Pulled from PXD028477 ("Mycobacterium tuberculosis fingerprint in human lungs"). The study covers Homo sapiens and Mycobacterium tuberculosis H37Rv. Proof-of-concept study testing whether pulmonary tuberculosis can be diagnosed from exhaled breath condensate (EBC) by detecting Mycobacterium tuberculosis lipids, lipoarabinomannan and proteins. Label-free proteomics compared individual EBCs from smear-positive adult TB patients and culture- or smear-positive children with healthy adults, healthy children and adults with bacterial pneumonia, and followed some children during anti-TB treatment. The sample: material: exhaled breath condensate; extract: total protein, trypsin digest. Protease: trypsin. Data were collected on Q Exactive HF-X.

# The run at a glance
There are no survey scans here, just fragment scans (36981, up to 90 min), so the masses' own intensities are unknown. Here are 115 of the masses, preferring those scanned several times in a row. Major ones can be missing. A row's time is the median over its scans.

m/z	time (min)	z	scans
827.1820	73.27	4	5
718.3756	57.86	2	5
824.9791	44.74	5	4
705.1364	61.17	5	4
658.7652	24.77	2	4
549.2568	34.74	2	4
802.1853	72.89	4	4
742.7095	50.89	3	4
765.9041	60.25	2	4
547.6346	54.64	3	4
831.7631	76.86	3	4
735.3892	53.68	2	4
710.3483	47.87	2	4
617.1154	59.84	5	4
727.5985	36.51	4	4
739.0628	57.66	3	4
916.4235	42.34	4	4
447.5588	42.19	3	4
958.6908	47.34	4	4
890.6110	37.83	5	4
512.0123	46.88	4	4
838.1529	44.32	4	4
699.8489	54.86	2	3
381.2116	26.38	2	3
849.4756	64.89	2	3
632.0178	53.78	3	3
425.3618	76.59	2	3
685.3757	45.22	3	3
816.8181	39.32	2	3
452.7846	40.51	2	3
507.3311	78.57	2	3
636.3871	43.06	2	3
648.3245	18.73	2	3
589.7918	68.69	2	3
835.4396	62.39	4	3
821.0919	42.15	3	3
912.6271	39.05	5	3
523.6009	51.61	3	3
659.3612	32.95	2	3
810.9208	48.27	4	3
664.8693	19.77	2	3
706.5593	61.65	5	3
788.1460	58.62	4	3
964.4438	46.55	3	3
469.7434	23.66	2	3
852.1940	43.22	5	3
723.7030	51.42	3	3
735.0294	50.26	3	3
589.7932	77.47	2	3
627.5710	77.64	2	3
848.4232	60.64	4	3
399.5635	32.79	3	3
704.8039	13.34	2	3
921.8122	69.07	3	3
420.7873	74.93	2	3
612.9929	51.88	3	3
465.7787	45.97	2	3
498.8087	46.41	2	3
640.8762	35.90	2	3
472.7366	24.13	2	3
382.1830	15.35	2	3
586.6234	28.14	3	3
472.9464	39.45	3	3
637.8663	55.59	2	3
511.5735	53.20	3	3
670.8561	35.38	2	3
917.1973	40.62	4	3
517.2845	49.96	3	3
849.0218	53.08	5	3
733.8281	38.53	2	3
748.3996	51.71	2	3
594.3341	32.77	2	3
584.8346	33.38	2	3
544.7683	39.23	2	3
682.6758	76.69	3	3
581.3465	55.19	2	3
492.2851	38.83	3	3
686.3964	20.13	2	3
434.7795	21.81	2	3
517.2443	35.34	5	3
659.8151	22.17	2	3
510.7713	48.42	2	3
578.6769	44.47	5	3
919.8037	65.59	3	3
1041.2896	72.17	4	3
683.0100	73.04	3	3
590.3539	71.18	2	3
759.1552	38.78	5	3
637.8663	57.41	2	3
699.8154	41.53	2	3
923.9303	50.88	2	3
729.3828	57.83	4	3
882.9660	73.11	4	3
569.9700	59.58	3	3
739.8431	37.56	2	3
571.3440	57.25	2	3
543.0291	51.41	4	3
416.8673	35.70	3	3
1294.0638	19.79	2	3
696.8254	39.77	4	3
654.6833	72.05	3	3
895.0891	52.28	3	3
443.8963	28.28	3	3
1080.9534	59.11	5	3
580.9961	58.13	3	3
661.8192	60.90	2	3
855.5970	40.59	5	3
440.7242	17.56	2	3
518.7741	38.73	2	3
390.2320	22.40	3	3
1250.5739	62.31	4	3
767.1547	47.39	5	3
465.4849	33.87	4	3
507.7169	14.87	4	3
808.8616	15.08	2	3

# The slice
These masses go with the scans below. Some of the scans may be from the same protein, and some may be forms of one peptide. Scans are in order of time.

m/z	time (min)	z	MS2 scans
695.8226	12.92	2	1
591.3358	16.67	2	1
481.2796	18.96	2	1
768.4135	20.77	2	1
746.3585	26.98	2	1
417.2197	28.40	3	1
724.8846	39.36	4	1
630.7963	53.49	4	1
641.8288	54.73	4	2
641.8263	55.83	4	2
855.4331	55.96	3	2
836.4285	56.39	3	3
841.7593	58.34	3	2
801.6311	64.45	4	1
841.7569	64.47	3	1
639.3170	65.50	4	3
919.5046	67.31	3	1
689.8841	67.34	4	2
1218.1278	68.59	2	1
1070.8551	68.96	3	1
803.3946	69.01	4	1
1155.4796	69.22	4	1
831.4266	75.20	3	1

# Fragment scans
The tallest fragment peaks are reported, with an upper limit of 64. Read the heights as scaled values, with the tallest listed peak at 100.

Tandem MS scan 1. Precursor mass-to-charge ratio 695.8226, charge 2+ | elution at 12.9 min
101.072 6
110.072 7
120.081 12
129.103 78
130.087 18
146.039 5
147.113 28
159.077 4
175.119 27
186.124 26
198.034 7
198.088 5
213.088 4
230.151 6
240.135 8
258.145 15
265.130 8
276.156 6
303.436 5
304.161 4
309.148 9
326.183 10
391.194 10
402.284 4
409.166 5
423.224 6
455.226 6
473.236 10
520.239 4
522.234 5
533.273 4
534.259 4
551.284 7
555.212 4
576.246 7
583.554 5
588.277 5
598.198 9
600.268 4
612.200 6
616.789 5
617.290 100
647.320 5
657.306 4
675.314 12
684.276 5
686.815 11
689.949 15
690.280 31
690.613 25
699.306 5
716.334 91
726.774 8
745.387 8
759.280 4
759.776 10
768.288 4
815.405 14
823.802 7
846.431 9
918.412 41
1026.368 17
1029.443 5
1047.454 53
Fragment ions: y1 +R at 175.119 | y2 +E at 304.161 | y6 at 716.334 | y7 +V at 815.405 | y8 +C at 918.412 | y9 +E at 1047.454 | y10++ +K at 588.277 | y11++ +G at 616.789 | b2 +GT at 159.077 | b5 +GKE at 473.236 | b6 +C at 576.246 | b7 +V at 675.314 | y6-NH3 at 699.306 | y9-H2O at 1029.443 | b3-H2O at 198.088 | b4-H2O at 326.183 | b5-H2O at 455.226 | b7-H2O at 657.306 | a7 at 647.320 | precursor-H2O++ at 686.815
Match: GTGKECVPNSNER (99%)

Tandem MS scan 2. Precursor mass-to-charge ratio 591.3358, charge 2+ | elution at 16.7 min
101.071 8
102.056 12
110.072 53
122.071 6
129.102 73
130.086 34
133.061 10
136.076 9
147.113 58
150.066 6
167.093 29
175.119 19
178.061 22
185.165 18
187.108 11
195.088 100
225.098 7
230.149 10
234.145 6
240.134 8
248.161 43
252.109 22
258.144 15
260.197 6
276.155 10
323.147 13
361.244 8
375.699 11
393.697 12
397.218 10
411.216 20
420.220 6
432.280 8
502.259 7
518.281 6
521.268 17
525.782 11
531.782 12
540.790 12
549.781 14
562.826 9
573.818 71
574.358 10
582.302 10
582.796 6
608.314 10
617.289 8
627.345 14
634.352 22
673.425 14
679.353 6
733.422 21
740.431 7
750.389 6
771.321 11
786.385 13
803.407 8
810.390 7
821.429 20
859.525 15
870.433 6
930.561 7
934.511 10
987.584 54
Fragment ions: y1 +K at 147.113 | y2 +T at 248.161 | y3 +L at 361.244 | y4 +A at 432.280 | y6 +AA at 574.358 | y7 +V at 673.425 | y8 +K[Carboxymethyl] at 859.525 | y9 +A at 930.561 | y10 +G at 987.584 | y11++ +H at 562.826 | b2 +GH at 195.088 | b3 +G at 252.109 | b4 +A at 323.147 | b6 +K[Carboxymethyl]V at 608.314 | b7 +A at 679.353 | b8 +A at 750.389 | b8++ at 375.699 | b9 +A at 821.429 | b9++ at 411.216 | b10 +L at 934.511 | b11++ +T at 518.281 | y1-H2O at 129.102 | y1-NH3 at 130.086 | y2-H2O at 230.149 | a2 at 167.093 | internal AK[Carboxymethyl] at 258.144 | immonium H at 110.072
Match: GHGAK[Carboxymethyl]VAAALTK (75%); none of these (25%)

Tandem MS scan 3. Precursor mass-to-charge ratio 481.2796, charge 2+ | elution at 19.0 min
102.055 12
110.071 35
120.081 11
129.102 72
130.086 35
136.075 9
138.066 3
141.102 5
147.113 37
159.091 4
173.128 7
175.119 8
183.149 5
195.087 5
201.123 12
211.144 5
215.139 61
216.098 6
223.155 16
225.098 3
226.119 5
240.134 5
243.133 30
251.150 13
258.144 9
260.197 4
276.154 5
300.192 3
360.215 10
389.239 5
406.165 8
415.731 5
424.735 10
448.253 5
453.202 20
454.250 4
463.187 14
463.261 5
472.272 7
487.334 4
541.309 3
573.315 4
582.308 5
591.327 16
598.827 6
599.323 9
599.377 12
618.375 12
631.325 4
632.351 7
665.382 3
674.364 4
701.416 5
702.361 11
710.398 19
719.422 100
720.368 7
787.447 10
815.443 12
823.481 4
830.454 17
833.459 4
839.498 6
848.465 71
Fragment ions: no assignments
Match: no confident match

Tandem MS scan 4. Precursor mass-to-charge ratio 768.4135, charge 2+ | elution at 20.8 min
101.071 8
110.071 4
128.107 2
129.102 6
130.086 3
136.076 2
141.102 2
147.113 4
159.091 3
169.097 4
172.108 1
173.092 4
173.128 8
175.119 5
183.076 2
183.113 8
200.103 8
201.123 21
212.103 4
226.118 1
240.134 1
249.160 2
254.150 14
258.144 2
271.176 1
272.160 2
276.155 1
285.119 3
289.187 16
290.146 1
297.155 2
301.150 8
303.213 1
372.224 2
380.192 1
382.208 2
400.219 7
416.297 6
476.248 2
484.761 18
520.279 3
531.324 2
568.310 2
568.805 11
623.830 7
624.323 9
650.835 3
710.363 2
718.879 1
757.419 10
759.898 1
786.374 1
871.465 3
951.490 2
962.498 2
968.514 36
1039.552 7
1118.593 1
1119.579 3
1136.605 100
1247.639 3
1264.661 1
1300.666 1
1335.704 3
Fragment ions: y1 +R at 175.119 | y2 +K at 303.213 | y3 +L at 416.297 | y4 +D at 531.324 | y6 +PE at 757.419 | y7 +N at 871.465 | y8 +P at 968.514 | y8++ at 484.761 | y9 +A at 1039.552 | y9++ at 520.279 | y10 +P at 1136.605 | y10++ at 568.805 | y11 +Q at 1264.661 | y12 +A at 1335.704 | y13++ +T at 718.879 | b2 +VT at 201.123 | b3 +A at 272.160 | b4 +Q at 400.219 | b6 +PA at 568.310 | y8-NH3 at 951.490 | y8-NH3++ at 476.248 | y10-H2O at 1118.593 | y10-NH3 at 1119.579 | y11-NH3 at 1247.639 | y11-H2O++ at 623.830 | y11-NH3++ at 624.323 | y13-NH3++ at 710.363 | b2-H2O at 183.113 | b3-H2O at 254.150 | b4-H2O at 382.208 | a2 at 173.128 | a4 at 372.224 | precursor-NH3++ at 759.898 | internal PA-CO at 141.102 | internal PA at 169.097 | internal AQ-CO at 172.108 | internal TA at 173.092 | internal AQ at 200.103 | internal PN at 212.103 | internal QP at 226.118 | internal AQP at 297.155 | internal TAQ at 301.150 | internal PAPN at 380.192 | immonium Q at 101.071
Match: VTAQPAPNPEDLKR (99%)

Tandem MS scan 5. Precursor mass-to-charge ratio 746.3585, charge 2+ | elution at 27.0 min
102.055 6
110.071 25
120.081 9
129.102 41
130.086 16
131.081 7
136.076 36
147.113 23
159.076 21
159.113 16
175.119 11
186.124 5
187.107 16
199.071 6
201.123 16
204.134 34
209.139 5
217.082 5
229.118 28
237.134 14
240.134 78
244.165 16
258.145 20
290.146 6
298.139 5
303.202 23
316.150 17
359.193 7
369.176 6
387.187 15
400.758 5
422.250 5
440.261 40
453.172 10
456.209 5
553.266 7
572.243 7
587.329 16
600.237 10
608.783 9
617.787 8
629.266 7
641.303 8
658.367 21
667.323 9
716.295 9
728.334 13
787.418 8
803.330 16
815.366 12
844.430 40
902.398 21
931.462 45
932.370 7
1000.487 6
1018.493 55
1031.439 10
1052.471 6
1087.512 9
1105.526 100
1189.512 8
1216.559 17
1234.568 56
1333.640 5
Fragment ions: y1 +K at 147.113 | y2 +G at 204.134 | y3 +V at 303.202 | y4 +H at 440.261 | y5 +F at 587.329 | y6 +A at 658.367 | y8 +GE at 844.430 | y9 +S at 931.462 | y10 +S at 1018.493 | y11 +S at 1105.526 | y11++ at 553.266 | y12 +E at 1234.568 | y12++ at 617.787 | y13 +V at 1333.640 | y13++ at 667.323 | b2 +AS at 159.076 | b3 +V at 258.145 | b4 +E at 387.187 | b12 at 1189.512 | y1-H2O at 129.102 | y1-NH3 at 130.086 | y2-H2O at 186.124 | y2-NH3 at 187.107 | y4-H2O at 422.250 | y10-H2O at 1000.487 | y11-H2O at 1087.512 | y12-H2O at 1216.559 | y12-H2O++ at 608.783 | b3-H2O at 240.134 | b4-H2O at 369.176 | b5-H2O at 456.209 | a2 at 131.081 | a4 at 359.193 | internal ES-H2O at 199.071 | internal VE-CO at 201.123 | internal HV-CO at 209.139 | internal ES at 217.082 | internal VE at 229.118 | internal HV at 237.134 | internal SVE-H2O at 298.139 | internal SVE at 316.150 | immonium E at 102.055 | immonium H at 110.071 | immonium F at 120.081
Match: ASVESSSGEAFHVGK (99%)

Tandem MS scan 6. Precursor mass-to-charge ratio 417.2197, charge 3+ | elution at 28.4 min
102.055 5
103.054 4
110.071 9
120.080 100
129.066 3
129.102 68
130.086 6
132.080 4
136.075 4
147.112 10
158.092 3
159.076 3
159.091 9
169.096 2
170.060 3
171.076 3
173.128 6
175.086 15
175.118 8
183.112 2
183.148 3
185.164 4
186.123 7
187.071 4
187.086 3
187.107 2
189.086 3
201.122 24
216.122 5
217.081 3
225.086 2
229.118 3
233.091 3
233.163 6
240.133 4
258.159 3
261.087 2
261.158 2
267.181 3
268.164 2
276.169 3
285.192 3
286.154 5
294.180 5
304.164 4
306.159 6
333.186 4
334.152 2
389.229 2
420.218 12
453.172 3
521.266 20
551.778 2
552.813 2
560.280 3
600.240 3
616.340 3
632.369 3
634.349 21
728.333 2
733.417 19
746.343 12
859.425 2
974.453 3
Fragment ions: no assignments
Match: no confident match

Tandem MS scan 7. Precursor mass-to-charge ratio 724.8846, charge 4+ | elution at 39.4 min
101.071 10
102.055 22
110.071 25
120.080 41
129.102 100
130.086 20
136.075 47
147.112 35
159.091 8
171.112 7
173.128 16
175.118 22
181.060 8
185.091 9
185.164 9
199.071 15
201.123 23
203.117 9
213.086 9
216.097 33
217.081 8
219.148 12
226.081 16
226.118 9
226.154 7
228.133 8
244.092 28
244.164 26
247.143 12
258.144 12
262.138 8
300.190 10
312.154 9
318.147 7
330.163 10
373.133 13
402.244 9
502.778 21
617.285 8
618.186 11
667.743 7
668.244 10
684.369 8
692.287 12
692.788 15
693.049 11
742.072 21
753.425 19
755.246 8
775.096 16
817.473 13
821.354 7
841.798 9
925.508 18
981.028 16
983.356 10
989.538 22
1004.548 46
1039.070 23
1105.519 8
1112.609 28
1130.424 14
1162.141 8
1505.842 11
Fragment ions: y1 +R at 175.118 | y8 at 1004.548 | y8++ at 502.778 | y12 at 1505.842 | y12++ at 753.425 | y13++ +K at 817.473 | y15++ +TD at 925.508 | y16++ +Q at 989.538 | y17++ +V at 1039.070 | y17+++ at 693.049 | y18++ +F at 1112.609 | y18+++ at 742.072 | y19++ +V at 1162.141 | y19+++ at 775.096 | y21+++ +SL at 841.798 | b2 +NE at 244.092 | b3 +E at 373.133 | y16-NH3++ at 981.028 | b2-H2O at 226.081 | a2 at 216.097 | internal SL-CO at 173.128 | internal ES-H2O at 199.071 | internal SL at 201.123 | internal ES at 217.081 | internal VF-CO at 219.148 | internal KP at 226.154 | internal VQ at 228.133 | internal VF at 247.143 | internal SLV at 300.190 | internal ESL-H2O at 312.154 | internal ESL at 330.163 | immonium Q at 101.071 | immonium E at 102.055 | immonium F at 120.080 | immonium Y at 136.075
Match: NEESLVFVQTDKPIYKPEQTVKFR isolated at M+1 (90%)

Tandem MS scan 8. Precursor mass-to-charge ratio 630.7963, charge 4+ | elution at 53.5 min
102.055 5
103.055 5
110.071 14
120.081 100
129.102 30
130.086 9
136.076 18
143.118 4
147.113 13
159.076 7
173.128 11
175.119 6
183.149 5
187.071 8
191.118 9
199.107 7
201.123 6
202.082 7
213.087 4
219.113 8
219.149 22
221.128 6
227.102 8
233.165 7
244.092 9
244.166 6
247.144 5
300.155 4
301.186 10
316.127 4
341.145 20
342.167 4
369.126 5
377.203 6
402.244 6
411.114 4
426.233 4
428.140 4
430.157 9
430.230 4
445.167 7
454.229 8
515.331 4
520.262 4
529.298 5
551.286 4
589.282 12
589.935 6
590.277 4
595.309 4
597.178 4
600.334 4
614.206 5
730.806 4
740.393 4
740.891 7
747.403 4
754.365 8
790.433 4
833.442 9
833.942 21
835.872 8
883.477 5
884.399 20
Fragment ions: y1 +K at 147.113 | y2 +C[Cysteinyl] at 369.126 | y12++ at 730.806 | y14++ +PL at 835.872 | y15++ +P at 884.399 | y15+++ at 589.935 | b2 +DA at 187.071 | b3 +I at 300.155 | y1-H2O at 129.102 | y1-NH3 at 130.086 | a2 at 159.076 | internal PEN at 341.145 | internal IPEN at 454.229 | internal PPLTAD at 595.309 | immonium E at 102.055 | immonium F at 120.081
Match: DAIPENLPPLTADFAEDKDVC[Cysteinyl]K (40%); none of these (60%)

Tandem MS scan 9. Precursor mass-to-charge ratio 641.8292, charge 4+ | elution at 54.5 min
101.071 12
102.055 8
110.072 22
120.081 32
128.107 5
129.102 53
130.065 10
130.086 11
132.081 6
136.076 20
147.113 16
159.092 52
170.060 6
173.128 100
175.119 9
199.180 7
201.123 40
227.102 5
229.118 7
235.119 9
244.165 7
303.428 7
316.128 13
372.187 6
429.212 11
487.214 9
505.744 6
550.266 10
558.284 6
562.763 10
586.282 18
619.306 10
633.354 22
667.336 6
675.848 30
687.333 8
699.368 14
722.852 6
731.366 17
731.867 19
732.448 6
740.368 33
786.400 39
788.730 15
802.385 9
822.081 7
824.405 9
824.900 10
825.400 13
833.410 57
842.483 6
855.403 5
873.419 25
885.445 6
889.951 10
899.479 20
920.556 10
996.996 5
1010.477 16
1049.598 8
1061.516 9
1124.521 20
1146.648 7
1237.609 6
Fragment ions: y1 +K at 147.113 | y6 at 802.385 | y7 +A at 873.419 | y8 +H at 1010.477 | y8++ at 505.744 | y9 +N at 1124.521 | y9++ at 562.763 | y10 +L at 1237.609 | y10++ at 619.306 | y11++ +L at 675.848 | y12++ +E at 740.368 | y13++ +W at 833.410 | y14++ +I at 889.951 | y16++ +DV at 996.996 | y17++ +E at 1061.516 | y20+++ +GGK at 788.730 | b2 +TV at 201.123 | b7 at 687.333 | b8 +V at 786.400 | b9 +I at 899.479 | y1-H2O at 129.102 | y1-NH3 at 130.086 | y7-H2O at 855.403 | y11-NH3++ at 667.336 | y12-H2O++ at 731.366 | y13-H2O++ at 824.405 | y13-NH3++ at 824.900 | a2 at 173.128 | internal WE at 316.128 | internal GGKE at 372.187 | internal IWE at 429.212 | immonium Q at 101.071 | immonium E at 102.055 | immonium H at 110.072 | immonium F at 120.081 | immonium W at 159.092 | y12-H2O++ 13C at 731.867 | y13-NH3++ 13C at 825.400
Match: TVGGKEDVIWELLNHAQEH[Carbamidomethyl]FGK (55%); TVGGKEDVIWELLNHAQE[Carbamidomethyl]HFGK (15%); none of these (30%)
These differ only in where the modification sits.

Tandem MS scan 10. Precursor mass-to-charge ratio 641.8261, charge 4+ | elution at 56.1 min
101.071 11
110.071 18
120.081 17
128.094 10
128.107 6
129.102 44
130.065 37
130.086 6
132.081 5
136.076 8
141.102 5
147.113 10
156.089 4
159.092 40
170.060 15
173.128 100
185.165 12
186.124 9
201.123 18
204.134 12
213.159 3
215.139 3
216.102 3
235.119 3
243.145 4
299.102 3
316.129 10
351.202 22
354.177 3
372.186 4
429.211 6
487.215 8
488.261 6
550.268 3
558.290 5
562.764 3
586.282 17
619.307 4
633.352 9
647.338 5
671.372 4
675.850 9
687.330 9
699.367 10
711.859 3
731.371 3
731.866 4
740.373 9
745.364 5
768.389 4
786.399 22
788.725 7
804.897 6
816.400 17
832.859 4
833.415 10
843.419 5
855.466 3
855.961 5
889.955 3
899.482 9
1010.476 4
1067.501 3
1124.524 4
Fragment ions: no assignments
Match: no peptide assigned

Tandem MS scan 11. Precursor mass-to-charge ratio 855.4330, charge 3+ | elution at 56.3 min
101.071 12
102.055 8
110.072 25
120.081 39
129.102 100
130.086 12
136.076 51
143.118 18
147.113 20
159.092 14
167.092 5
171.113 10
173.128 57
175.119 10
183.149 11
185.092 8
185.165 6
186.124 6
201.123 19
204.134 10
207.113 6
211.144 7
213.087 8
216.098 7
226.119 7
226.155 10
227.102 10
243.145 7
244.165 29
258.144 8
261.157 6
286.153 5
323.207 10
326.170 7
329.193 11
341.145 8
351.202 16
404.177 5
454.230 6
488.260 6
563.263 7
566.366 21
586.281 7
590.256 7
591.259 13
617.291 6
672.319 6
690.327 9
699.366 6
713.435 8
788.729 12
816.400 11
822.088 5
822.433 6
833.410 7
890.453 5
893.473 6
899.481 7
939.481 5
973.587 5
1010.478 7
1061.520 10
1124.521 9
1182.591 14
Fragment ions: y1 +K at 147.113 | y2 +G at 204.134 | y3 +F at 351.202 | y4 +H at 488.260 | y7 +AQE at 816.400 | y8 +H[Carbamidomethyl] at 1010.478 | y9 +N at 1124.521 | y13++ at 833.410 | y15++ +VI at 939.481 | y17++ +ED at 1061.520 | y20++ +GGK at 1182.591 | y20+++ at 788.729 | b2 +TV at 201.123 | b3 +G at 258.144 | b9 at 899.481 | y1-H2O at 129.102 | y1-NH3 at 130.086 | y2-H2O at 186.124 | a2 at 173.128 | internal GGK at 243.145 | immonium Q at 101.071 | immonium E at 102.055 | immonium H at 110.072 | immonium F at 120.081 | immonium W at 159.092
Match: TVGGKEDVIWELLNH[Carbamidomethyl]AQEHFGK (90%)

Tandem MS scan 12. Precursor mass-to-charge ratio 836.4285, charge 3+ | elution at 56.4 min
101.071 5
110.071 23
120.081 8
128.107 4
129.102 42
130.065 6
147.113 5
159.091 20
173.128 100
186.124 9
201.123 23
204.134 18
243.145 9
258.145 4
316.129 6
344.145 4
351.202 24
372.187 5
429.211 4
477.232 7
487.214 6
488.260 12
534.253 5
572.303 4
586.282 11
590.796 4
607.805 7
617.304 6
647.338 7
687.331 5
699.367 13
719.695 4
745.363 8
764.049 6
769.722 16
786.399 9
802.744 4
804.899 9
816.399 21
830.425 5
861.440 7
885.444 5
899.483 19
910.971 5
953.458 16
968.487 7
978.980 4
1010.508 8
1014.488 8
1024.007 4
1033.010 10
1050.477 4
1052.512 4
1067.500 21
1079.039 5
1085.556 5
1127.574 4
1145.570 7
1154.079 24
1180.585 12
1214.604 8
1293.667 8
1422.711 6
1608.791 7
Against scan 11, the neutral mass is about 57.01 Da lighter. The peaks in common include scan 11's b2, b3, b9, y1, y2, y3, y4 and y7. Shifted by that mass, divided by the ion's charge: that scan's y8 to 953.458, y9 to 1067.500, y13++ to 804.899, y15++ to 910.971, y17++ to 1033.010.
Fragment ions: y1 +K at 147.113 | y2 +G at 204.134 | y3 +F at 351.202 | y4 +H at 488.260 | y5 +E at 617.304 | y6 +Q at 745.363 | y7 +A at 816.399 | y8 +H at 953.458 | y8++ at 477.232 | y9 +N at 1067.500 | y9++ at 534.253 | y10 +L at 1180.585 | y10++ at 590.796 | y11 +L at 1293.667 | y11++ at 647.338 | y12 +E at 1422.711 | y13 +W at 1608.791 | y13++ at 804.899 | y14++ +I at 861.440 | y15++ +V at 910.971 | y16++ +D at 968.487 | y17++ +E at 1033.010 | y20++ +GGK at 1154.079 | y20+++ at 769.722 | y21+++ +V at 802.744 | b2 +TV at 201.123 | b3 +G at 258.145 | b6 +GKE at 572.303 | b7 +D at 687.331 | b8 +V at 786.399 | b9 +I at 899.483 | b10 +W at 1085.556 | b11 +E at 1214.604 | b11++ at 607.805 | b18++ at 1010.508 | b19++ +H at 1079.039 | y1-H2O at 129.102 | y2-H2O at 186.124 | y9-NH3 at 1050.477 | y17-H2O++ at 1024.007 | y20-NH3++ at 1145.570 | a2 at 173.128 | precursor-H2O+++ at 830.425 | internal GGK at 243.145 | internal WE at 316.129 | internal EDV at 344.145 | internal GGKE at 372.187 | internal IWE at 429.211 | immonium Q at 101.071 | immonium H at 110.071 | immonium F at 120.081 | immonium W at 159.091
Match: TVGGKEDVIWELLNHAQEHFGK (99%)

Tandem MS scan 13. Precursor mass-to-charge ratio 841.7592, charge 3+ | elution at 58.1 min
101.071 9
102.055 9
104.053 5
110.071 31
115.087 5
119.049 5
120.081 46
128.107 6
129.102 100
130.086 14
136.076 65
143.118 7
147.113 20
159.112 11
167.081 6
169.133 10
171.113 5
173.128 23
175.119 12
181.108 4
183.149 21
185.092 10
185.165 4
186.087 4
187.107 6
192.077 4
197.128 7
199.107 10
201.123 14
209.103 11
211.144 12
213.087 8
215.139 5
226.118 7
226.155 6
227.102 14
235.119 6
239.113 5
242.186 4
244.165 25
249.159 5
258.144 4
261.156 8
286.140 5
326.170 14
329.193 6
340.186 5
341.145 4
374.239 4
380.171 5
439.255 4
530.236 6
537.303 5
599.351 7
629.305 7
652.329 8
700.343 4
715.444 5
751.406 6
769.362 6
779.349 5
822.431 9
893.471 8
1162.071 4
Fragment ions: no assignments
Match: none found

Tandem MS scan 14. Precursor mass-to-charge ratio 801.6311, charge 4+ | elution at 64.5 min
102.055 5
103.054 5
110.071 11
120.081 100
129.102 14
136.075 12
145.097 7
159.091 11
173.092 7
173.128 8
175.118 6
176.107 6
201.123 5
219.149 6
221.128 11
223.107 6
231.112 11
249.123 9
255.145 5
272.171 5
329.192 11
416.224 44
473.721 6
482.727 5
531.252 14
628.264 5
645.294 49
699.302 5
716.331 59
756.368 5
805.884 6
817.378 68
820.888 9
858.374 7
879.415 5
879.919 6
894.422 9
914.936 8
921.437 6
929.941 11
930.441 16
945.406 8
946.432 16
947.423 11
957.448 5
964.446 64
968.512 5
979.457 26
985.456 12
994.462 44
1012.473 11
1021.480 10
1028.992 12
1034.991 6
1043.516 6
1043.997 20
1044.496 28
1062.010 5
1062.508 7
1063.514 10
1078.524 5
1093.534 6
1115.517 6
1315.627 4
Fragment ions: y1 +R at 175.118 | y2 +P at 272.171 | y3 +G at 329.192 | y4 +S at 416.224 | y5 +D at 531.252 | y6 +N at 645.294 | y7 +A at 716.331 | y8 +T at 817.378 | y9 +F at 964.446 | y9++ at 482.727 | y10 +V at 1063.514 | b14++ at 921.437 | b16++ +AE at 1021.480 | y2-NH3 at 255.145 | y6-NH3 at 628.264 | y7-NH3 at 699.302 | y9-H2O at 946.432 | y9-NH3 at 947.423 | y9-H2O++ at 473.721 | y16-H2O++ at 879.415 | b16-H2O++ at 1012.473 | b17-H2O++ at 1062.010 | b17-NH3++ at 1062.508 | a2 at 223.107 | internal TA-CO at 145.097 | internal TA at 173.092 | internal SL-CO at 173.128 | internal SL at 201.123 | internal FT-CO at 221.128 | internal FT-H2O at 231.112 | internal FT at 249.123 | immonium E at 102.055 | immonium H at 110.071 | immonium F at 120.081 | immonium Y at 136.075 | immonium W at 159.091 | y16-H2O++ 13C at 879.919
Match: SYWK[Hex]SLGISPFHEFAEVVFTANDSGPR (40%); none of these (60%)

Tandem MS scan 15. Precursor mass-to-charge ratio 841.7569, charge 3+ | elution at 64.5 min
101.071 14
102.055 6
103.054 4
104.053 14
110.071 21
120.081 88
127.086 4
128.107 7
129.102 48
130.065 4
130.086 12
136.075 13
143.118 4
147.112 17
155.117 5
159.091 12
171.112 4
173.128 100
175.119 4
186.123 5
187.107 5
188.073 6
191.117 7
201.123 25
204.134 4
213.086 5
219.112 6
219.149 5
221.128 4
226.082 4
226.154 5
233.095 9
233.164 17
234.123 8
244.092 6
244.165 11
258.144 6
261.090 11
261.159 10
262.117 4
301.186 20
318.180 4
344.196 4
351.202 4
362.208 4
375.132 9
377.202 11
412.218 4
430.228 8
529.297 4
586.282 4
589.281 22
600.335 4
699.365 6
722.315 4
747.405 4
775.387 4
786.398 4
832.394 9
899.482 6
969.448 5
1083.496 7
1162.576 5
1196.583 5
Compared with scan 12, the neutral mass is about 15.99 Da heavier. Recurring here: that scan's b2, b3, b8, b9, y1, y2 and y3. Shifted by that mass: that scan's y7 to 832.394, y8 to 969.448, y9 to 1083.496, y10 to 1196.583.
Fragment ions: y1 +K at 147.112 | y2 +G at 204.134 | y3 +F at 351.202 | y7 at 832.394 | y8 +H at 969.448 | y9 +N at 1083.496 | y10 +L at 1196.583 | b2 +TV at 201.123 | b3 +G at 258.144 | b8 at 786.398 | b9 +I at 899.482 | y1-H2O at 129.102 | y1-NH3 at 130.086 | y2-H2O at 186.123 | y2-NH3 at 187.107 | a2 at 173.128 | immonium Q at 101.071 | immonium E at 102.055 | immonium H at 110.071 | immonium F at 120.081 | immonium W at 159.091
Match: TVGGKEDVIWELLNHAQEH[Oxidation]FGK (70%); none of these (30%)

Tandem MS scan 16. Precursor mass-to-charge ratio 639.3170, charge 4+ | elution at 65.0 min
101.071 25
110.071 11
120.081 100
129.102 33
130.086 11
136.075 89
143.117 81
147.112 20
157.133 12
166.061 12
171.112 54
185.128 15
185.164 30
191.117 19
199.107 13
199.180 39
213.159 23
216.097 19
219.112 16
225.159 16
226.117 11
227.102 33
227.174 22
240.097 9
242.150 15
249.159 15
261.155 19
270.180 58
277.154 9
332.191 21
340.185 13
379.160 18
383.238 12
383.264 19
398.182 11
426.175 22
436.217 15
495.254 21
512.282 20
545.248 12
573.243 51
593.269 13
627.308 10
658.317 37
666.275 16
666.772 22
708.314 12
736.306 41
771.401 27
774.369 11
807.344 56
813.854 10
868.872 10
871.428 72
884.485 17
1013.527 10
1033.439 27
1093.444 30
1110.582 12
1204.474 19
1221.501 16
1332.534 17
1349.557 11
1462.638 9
Fragment ions: y1 +K at 147.112 | y3 +HV at 383.238 | y4 +E at 512.282 | y5 +D at 627.308 | y6 +F at 774.369 | y7 +P at 871.428 | y7++ at 436.217 | y8 +C[Cysteinyl] at 1093.444 | y9 +Q at 1221.501 | y10 +Q at 1349.557 | y11 +L at 1462.638 | b2 +GL at 171.112 | b3 +V at 270.180 | b4 +L at 383.264 | y1-H2O at 129.102 | y1-NH3 at 130.086 | y4-NH3 at 495.254 | y9-NH3 at 1204.474 | y10-NH3 at 1332.534 | y10-H2O++ at 666.275 | y10-NH3++ at 666.772 | y13-NH3++ at 868.872 | a2 at 143.117 | internal IA-CO at 157.133 | internal IA at 185.128 | internal LV-CO at 185.164 | internal AF-CO at 191.117 | internal LI-CO at 199.180 | internal LV at 213.159 | internal SQ at 216.097 | internal AF at 219.112 | internal LI at 227.174 | internal LQ at 242.150 | internal YL-CO at 249.159 | internal YL at 277.154 | internal SQY at 379.160 | immonium Q at 101.071 | immonium H at 110.071 | immonium F at 120.081 | immonium Y at 136.075
Match: GLVLIAFSQYLQQC[Cysteinyl]PFDEHVK (90%)

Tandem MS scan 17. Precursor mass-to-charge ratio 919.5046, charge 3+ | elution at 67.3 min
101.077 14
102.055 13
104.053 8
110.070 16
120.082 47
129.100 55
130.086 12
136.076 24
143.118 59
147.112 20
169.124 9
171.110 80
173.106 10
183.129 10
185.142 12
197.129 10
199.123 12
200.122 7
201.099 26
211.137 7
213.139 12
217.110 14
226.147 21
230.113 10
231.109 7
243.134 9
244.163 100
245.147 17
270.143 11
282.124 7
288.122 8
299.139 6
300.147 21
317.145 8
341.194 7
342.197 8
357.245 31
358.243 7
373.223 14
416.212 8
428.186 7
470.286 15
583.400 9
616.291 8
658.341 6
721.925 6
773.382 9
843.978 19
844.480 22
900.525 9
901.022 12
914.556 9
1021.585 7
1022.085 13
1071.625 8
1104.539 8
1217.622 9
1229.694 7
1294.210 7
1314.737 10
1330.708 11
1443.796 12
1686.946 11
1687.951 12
Fragment ions: y1 +K at 147.112 | y2 +P at 244.163 | y3 +L at 357.245 | y8 at 914.556 | y12 at 1314.737 | y13++ +K at 721.925 | y15 +PF at 1686.946 | y15++ at 843.978 | y16++ +L at 900.525 | y18++ +LE at 1021.585 | b2 +VA at 171.110 | b6 at 616.291 | y1-NH3 at 130.086 | a2 at 143.118 | internal TQ at 230.113 | internal LE at 243.134 | internal STQ at 317.145 | internal PFK at 373.223 | internal STQV at 416.212 | immonium E at 102.055 | immonium M at 104.053 | immonium F at 120.082 | y15++ 13C at 844.480 | y16++ 13C at 901.022 | y18++ 13C at 1022.085 | y15 13C at 1687.951
Match: VAESTQVLELPFKGDDITMVLILPK (90%)

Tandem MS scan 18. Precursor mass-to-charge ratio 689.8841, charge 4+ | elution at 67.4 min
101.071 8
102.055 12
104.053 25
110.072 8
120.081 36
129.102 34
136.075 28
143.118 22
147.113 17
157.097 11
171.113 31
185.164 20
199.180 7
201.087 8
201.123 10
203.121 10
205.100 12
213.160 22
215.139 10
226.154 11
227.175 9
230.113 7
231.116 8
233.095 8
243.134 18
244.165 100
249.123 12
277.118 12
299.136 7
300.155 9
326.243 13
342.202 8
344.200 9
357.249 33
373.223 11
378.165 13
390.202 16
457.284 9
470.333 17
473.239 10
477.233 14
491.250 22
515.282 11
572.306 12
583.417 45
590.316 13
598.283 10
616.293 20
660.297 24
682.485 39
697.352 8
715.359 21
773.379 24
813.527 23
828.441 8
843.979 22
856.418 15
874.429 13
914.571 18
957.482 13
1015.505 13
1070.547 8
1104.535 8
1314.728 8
The same neutral mass as scan 17, at another charge and at about the same time. Recurring here: scan 17's b2, b6, y1, y2, y3, y8, y12 and y15++.
Fragment ions: y1 +K at 147.113 | y2 +P at 244.165 | y3 +L at 357.249 | y4 +I at 470.333 | y5 +L at 583.417 | y6 +V at 682.485 | y7 +M at 813.527 | y8 +T at 914.571 | y12 at 1314.728 | y15++ +PFK at 843.979 | b2 +VA at 171.113 | b3 +E at 300.155 | b6 +STQ at 616.293 | b7 +V at 715.359 | b8 +L at 828.441 | b9 +E at 957.482 | y1-H2O at 129.102 | y2-H2O at 226.154 | b6-H2O at 598.283 | b7-H2O at 697.352 | b16-H2O++ at 856.418 | a2 at 143.118 | internal VL-CO at 185.164 | internal LI-CO at 199.180 | internal AE at 201.087 | internal MV-CO at 203.121 | internal TM-CO at 205.100 | internal VL at 213.160 | internal IT at 215.139 | internal LI at 227.175 | internal TQ at 230.113 | internal MV at 231.116 | internal TM at 233.095 | internal LE at 243.134 | internal VLI at 326.243 | internal VLE at 342.202 | internal MVL at 344.200 | internal PFK at 373.223 | internal MVLI at 457.284 | internal PFKGDD at 660.297 | immonium Q at 101.071 | immonium E at 102.055 | immonium M at 104.053 | immonium F at 120.081
Match: VAESTQVLELPFKGDDITMVLILPK (99%)

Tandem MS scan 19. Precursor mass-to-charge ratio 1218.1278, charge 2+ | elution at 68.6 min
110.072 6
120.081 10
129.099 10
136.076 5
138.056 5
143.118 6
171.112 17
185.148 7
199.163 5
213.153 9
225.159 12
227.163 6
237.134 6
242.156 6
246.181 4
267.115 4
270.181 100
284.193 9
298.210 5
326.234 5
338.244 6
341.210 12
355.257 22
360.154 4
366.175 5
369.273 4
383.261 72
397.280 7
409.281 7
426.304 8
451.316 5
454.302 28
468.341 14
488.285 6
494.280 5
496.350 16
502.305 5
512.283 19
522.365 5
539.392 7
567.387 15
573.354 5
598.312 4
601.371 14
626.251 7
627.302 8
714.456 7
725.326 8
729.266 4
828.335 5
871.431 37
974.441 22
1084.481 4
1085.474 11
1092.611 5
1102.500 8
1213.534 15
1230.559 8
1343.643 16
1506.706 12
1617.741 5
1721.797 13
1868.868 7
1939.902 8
Against scan 16, this peptide measures about 119.00 Da lighter. Shared peaks include that scan's b2, b3, y4 and y7. Shifted by that mass: that scan's y8 to 974.441, y9 to 1102.500, y10 to 1230.559, y11 to 1343.643.
Fragment ions: y2 +VK at 246.181 | y4 +EH at 512.283 | y7 +PFD at 871.431 | y8 +C at 974.441 | y9 +Q at 1102.500 | y10 +Q at 1230.559 | y11 +L at 1343.643 | y12 +Y at 1506.706 | y14 +SQ at 1721.797 | y15 +F at 1868.868 | y16 +A at 1939.902 | b2 +GL at 171.112 | b3 +V at 270.181 | b5 +LI at 496.350 | b6 +A at 567.387 | b7 +F at 714.456 | b10 +SQY at 1092.611 | y9-H2O at 1084.481 | y9-NH3 at 1085.474 | y10-NH3 at 1213.534 | y13-NH3 at 1617.741 | a2 at 143.118 | a6 at 539.392 | internal HV at 237.134 | internal LIA at 298.210 | internal PFD at 360.154 | internal EHV at 366.175 | internal VLIA at 397.280 | internal PFDEHV at 725.326 | immonium H at 110.072 | immonium F at 120.081 | immonium Y at 136.076
Match: GLVLIAFSQYLQQCPFDEHVK (99%)

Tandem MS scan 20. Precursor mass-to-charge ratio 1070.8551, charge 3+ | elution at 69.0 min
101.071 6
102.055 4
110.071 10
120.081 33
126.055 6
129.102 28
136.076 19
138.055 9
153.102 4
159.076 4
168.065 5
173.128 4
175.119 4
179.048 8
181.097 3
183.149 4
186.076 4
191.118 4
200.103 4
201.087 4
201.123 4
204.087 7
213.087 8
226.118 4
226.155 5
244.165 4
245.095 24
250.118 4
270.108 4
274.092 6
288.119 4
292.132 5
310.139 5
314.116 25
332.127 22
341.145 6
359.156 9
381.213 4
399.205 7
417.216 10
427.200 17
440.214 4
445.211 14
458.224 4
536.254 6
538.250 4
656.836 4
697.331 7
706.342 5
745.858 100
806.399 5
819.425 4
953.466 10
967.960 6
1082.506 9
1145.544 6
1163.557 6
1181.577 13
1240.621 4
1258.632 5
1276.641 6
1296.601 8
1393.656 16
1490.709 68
Fragment ions: y1 +C[Carbamidomethyl] at 179.048 | y2 +L at 292.132 | y4 +PF at 536.254 | y6 +NR at 806.399 | y7 +F at 953.466 | y8 +E at 1082.506 | y9 +V at 1181.577 | y10 +D at 1296.601 | y11 +P at 1393.656 | y11++ at 697.331 | y12 +P at 1490.709 | y12++ at 745.858 | y16++ at 967.960 | b2 +GT at 159.076 | b3 +E at 288.119 | b4 +A at 359.156 | b5 +V at 458.224 | b12 at 1163.557 | b13 +I at 1276.641 | b3-H2O at 270.108 | b4-H2O at 341.145 | b5-H2O at 440.214 | b12-H2O at 1145.544 | b13-H2O at 1258.632 | internal SL-CO at 173.128 | internal EA at 201.087 | internal SL at 201.123 | internal PD at 213.087 | internal PM[Oxidation] at 245.095 | internal PPD at 310.139 | internal PM[Oxidation]S-H2O at 314.116 | internal PM[Oxidation]S at 332.127 | internal IPM[Oxidation]S at 445.211 | internal PPDVE at 538.250 | immonium E at 102.055 | immonium F at 120.081
Match: GTEAVGSTFLEAIPM[Oxidation]SLPPDVEFNRPFLC[Carbamidomethyl] (90%); GTEAVGSTFLEAIP[Oxidation]MSLPPDVEFNRPFLC[Carbamidomethyl] (5%)
These differ only in where the modification sits.

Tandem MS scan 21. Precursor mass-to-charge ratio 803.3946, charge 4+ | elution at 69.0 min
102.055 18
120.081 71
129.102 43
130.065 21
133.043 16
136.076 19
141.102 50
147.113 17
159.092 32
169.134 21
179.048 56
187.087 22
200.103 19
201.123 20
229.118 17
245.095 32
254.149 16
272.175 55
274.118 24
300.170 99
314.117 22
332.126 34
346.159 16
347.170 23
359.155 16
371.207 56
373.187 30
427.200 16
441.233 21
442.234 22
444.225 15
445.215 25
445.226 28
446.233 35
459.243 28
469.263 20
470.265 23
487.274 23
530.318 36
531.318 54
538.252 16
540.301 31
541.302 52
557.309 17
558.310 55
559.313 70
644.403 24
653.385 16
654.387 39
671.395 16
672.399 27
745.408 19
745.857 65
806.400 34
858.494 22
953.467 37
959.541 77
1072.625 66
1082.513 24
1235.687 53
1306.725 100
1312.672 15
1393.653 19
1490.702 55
The same neutral mass as scan 20, at another charge and at about the same time. The peaks in common include scan 20's b4, y1, y6, y7, y8, y11, y12 and y12++.
Fragment ions: y1 +C[Carbamidomethyl] at 179.048 | y6 at 806.400 | y7 +F at 953.467 | y8 +E at 1082.513 | y11 +PDV at 1393.653 | y12 +P at 1490.702 | y12++ at 745.857 | b4 at 359.155 | immonium E at 102.055 | immonium F at 120.081 | immonium C(cam) at 133.043
Match: GTEAVGSTFLEAIPM[Oxidation]SLPPDVEFNRPFLC[Carbamidomethyl] (80%); GTEAVGSTFLEAIP[Oxidation]MSLPPDVEFNRPFLC[Carbamidomethyl] (10%)
These differ only in where the modification sits.

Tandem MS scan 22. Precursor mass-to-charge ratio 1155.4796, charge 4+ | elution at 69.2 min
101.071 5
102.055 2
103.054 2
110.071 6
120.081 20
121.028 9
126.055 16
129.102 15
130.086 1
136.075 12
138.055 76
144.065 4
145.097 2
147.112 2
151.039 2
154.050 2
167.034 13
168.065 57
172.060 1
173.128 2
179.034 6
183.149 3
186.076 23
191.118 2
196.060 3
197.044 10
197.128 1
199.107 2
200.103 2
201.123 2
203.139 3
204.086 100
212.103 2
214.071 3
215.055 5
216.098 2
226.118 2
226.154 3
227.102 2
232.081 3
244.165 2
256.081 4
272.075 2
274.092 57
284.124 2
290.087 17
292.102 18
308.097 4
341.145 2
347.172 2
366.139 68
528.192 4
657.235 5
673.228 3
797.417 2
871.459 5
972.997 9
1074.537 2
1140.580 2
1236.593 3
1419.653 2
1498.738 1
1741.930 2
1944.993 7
Fragment ions: y1 +K at 147.112 | y7 at 797.417 | y10 +TEL at 1140.580 | y1-H2O at 129.102 | y1-NH3 at 130.086 | HexNAc fragment at 138.055 | HexNAc fragment at 144.065 | HexNAc-2H2O at 168.065 | HexNAc-H2O at 186.076 | HexNAc at 204.086 | NeuAc-H2O at 274.092 | NeuGc-H2O at 290.087 | NeuAc at 292.102 | NeuGc at 308.097 | HexHexNAc at 366.139 | Hex2HexNAc at 528.192 | HexHexNAcNeuAc at 657.235 | Y0++ at 871.459 | Y1++ at 972.997 | Y2++ at 1074.537 | Y4++ at 1236.593 | Y0 at 1741.930 | Y1 at 1944.993 | immonium E at 102.055 | immonium H at 110.071 | immonium F at 120.081
Match: GLGFN[Glycan:HexNAc5Hex6NeuAc2NeuGc1]LTELAEAEIHK (90%)

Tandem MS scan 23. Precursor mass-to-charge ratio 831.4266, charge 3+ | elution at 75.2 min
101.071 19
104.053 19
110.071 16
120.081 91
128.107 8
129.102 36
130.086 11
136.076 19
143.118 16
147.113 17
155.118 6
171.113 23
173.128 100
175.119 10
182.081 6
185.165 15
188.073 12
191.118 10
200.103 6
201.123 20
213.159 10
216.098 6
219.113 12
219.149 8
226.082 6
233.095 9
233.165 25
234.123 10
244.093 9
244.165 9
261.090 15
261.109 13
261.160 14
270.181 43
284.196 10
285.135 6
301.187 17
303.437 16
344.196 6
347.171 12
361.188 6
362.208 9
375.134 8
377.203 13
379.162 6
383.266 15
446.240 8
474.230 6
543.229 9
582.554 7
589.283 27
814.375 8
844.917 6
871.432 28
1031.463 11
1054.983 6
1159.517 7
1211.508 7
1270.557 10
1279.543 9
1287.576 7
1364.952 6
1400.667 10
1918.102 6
Compared with scan 19, this peptide measures about 57.02 Da heavier. Shared peaks include that scan's b2, b3 and y7. Moved by the same mass: scan 19's y8 to 1031.463, y9 to 1159.517, y10 to 1287.576, y11 to 1400.667.
Fragment ions: y1 +K at 147.113 | y7 at 871.432 | y8 +C[Carbamidomethyl] at 1031.463 | y9 +Q at 1159.517 | y10 +Q at 1287.576 | y11 +L at 1400.667 | b2 +GL at 171.113 | b3 +V at 270.181 | b4 +L at 383.266 | y1-H2O at 129.102 | y1-NH3 at 130.086 | y10-NH3 at 1270.557 | a2 at 143.118 | internal SQY at 379.162 | immonium Q at 101.071 | immonium H at 110.071 | immonium F at 120.081 | immonium Y at 136.076
Match: GLVLIAFSQYLQQC[Carbamidomethyl]PFDEHVK (90%)

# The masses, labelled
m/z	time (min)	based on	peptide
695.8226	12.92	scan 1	GTGKECVPNSNER
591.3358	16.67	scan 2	GHGAK[Carboxymethyl]VAAALTK (uncertain)
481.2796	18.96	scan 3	unknown
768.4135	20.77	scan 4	VTAQPAPNPEDLKR
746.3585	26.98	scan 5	ASVESSSGEAFHVGK
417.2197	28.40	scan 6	unknown
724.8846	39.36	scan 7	NEESLVFVQTDKPIYKPEQTVKFR isolated at M+1
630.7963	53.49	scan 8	DAIPENLPPLTADFAEDKDVC[Cysteinyl]K (only a guess)
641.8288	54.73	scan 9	TVGGKEDVIWELLNHAQEH[Carbamidomethyl]FGK (uncertain)
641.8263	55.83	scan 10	unknown
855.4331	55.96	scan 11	TVGGKEDVIWELLNH[Carbamidomethyl]AQEHFGK
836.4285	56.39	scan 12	TVGGKEDVIWELLNHAQEHFGK
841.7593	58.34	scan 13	unknown
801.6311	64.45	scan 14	SYWK[Hex]SLGISPFHEFAEVVFTANDSGPR (only a guess)
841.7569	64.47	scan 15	TVGGKEDVIWELLNHAQEH[Oxidation]FGK (uncertain)
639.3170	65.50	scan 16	GLVLIAFSQYLQQC[Cysteinyl]PFDEHVK
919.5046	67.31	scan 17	VAESTQVLELPFKGDDITMVLILPK
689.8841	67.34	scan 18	VAESTQVLELPFKGDDITMVLILPK
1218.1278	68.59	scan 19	GLVLIAFSQYLQQCPFDEHVK
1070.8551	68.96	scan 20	GTEAVGSTFLEAIPM[Oxidation]SLPPDVEFNRPFLC[Carbamidomethyl] (site uncertain)
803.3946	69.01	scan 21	GTEAVGSTFLEAIPM[Oxidation]SLPPDVEFNRPFLC[Carbamidomethyl] (site uncertain)
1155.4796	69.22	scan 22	GLGFN[Glycan:HexNAc5Hex6NeuAc2NeuGc1]LTELAEAEIHK
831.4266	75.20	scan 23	GLVLIAFSQYLQQC[Carbamidomethyl]PFDEHVK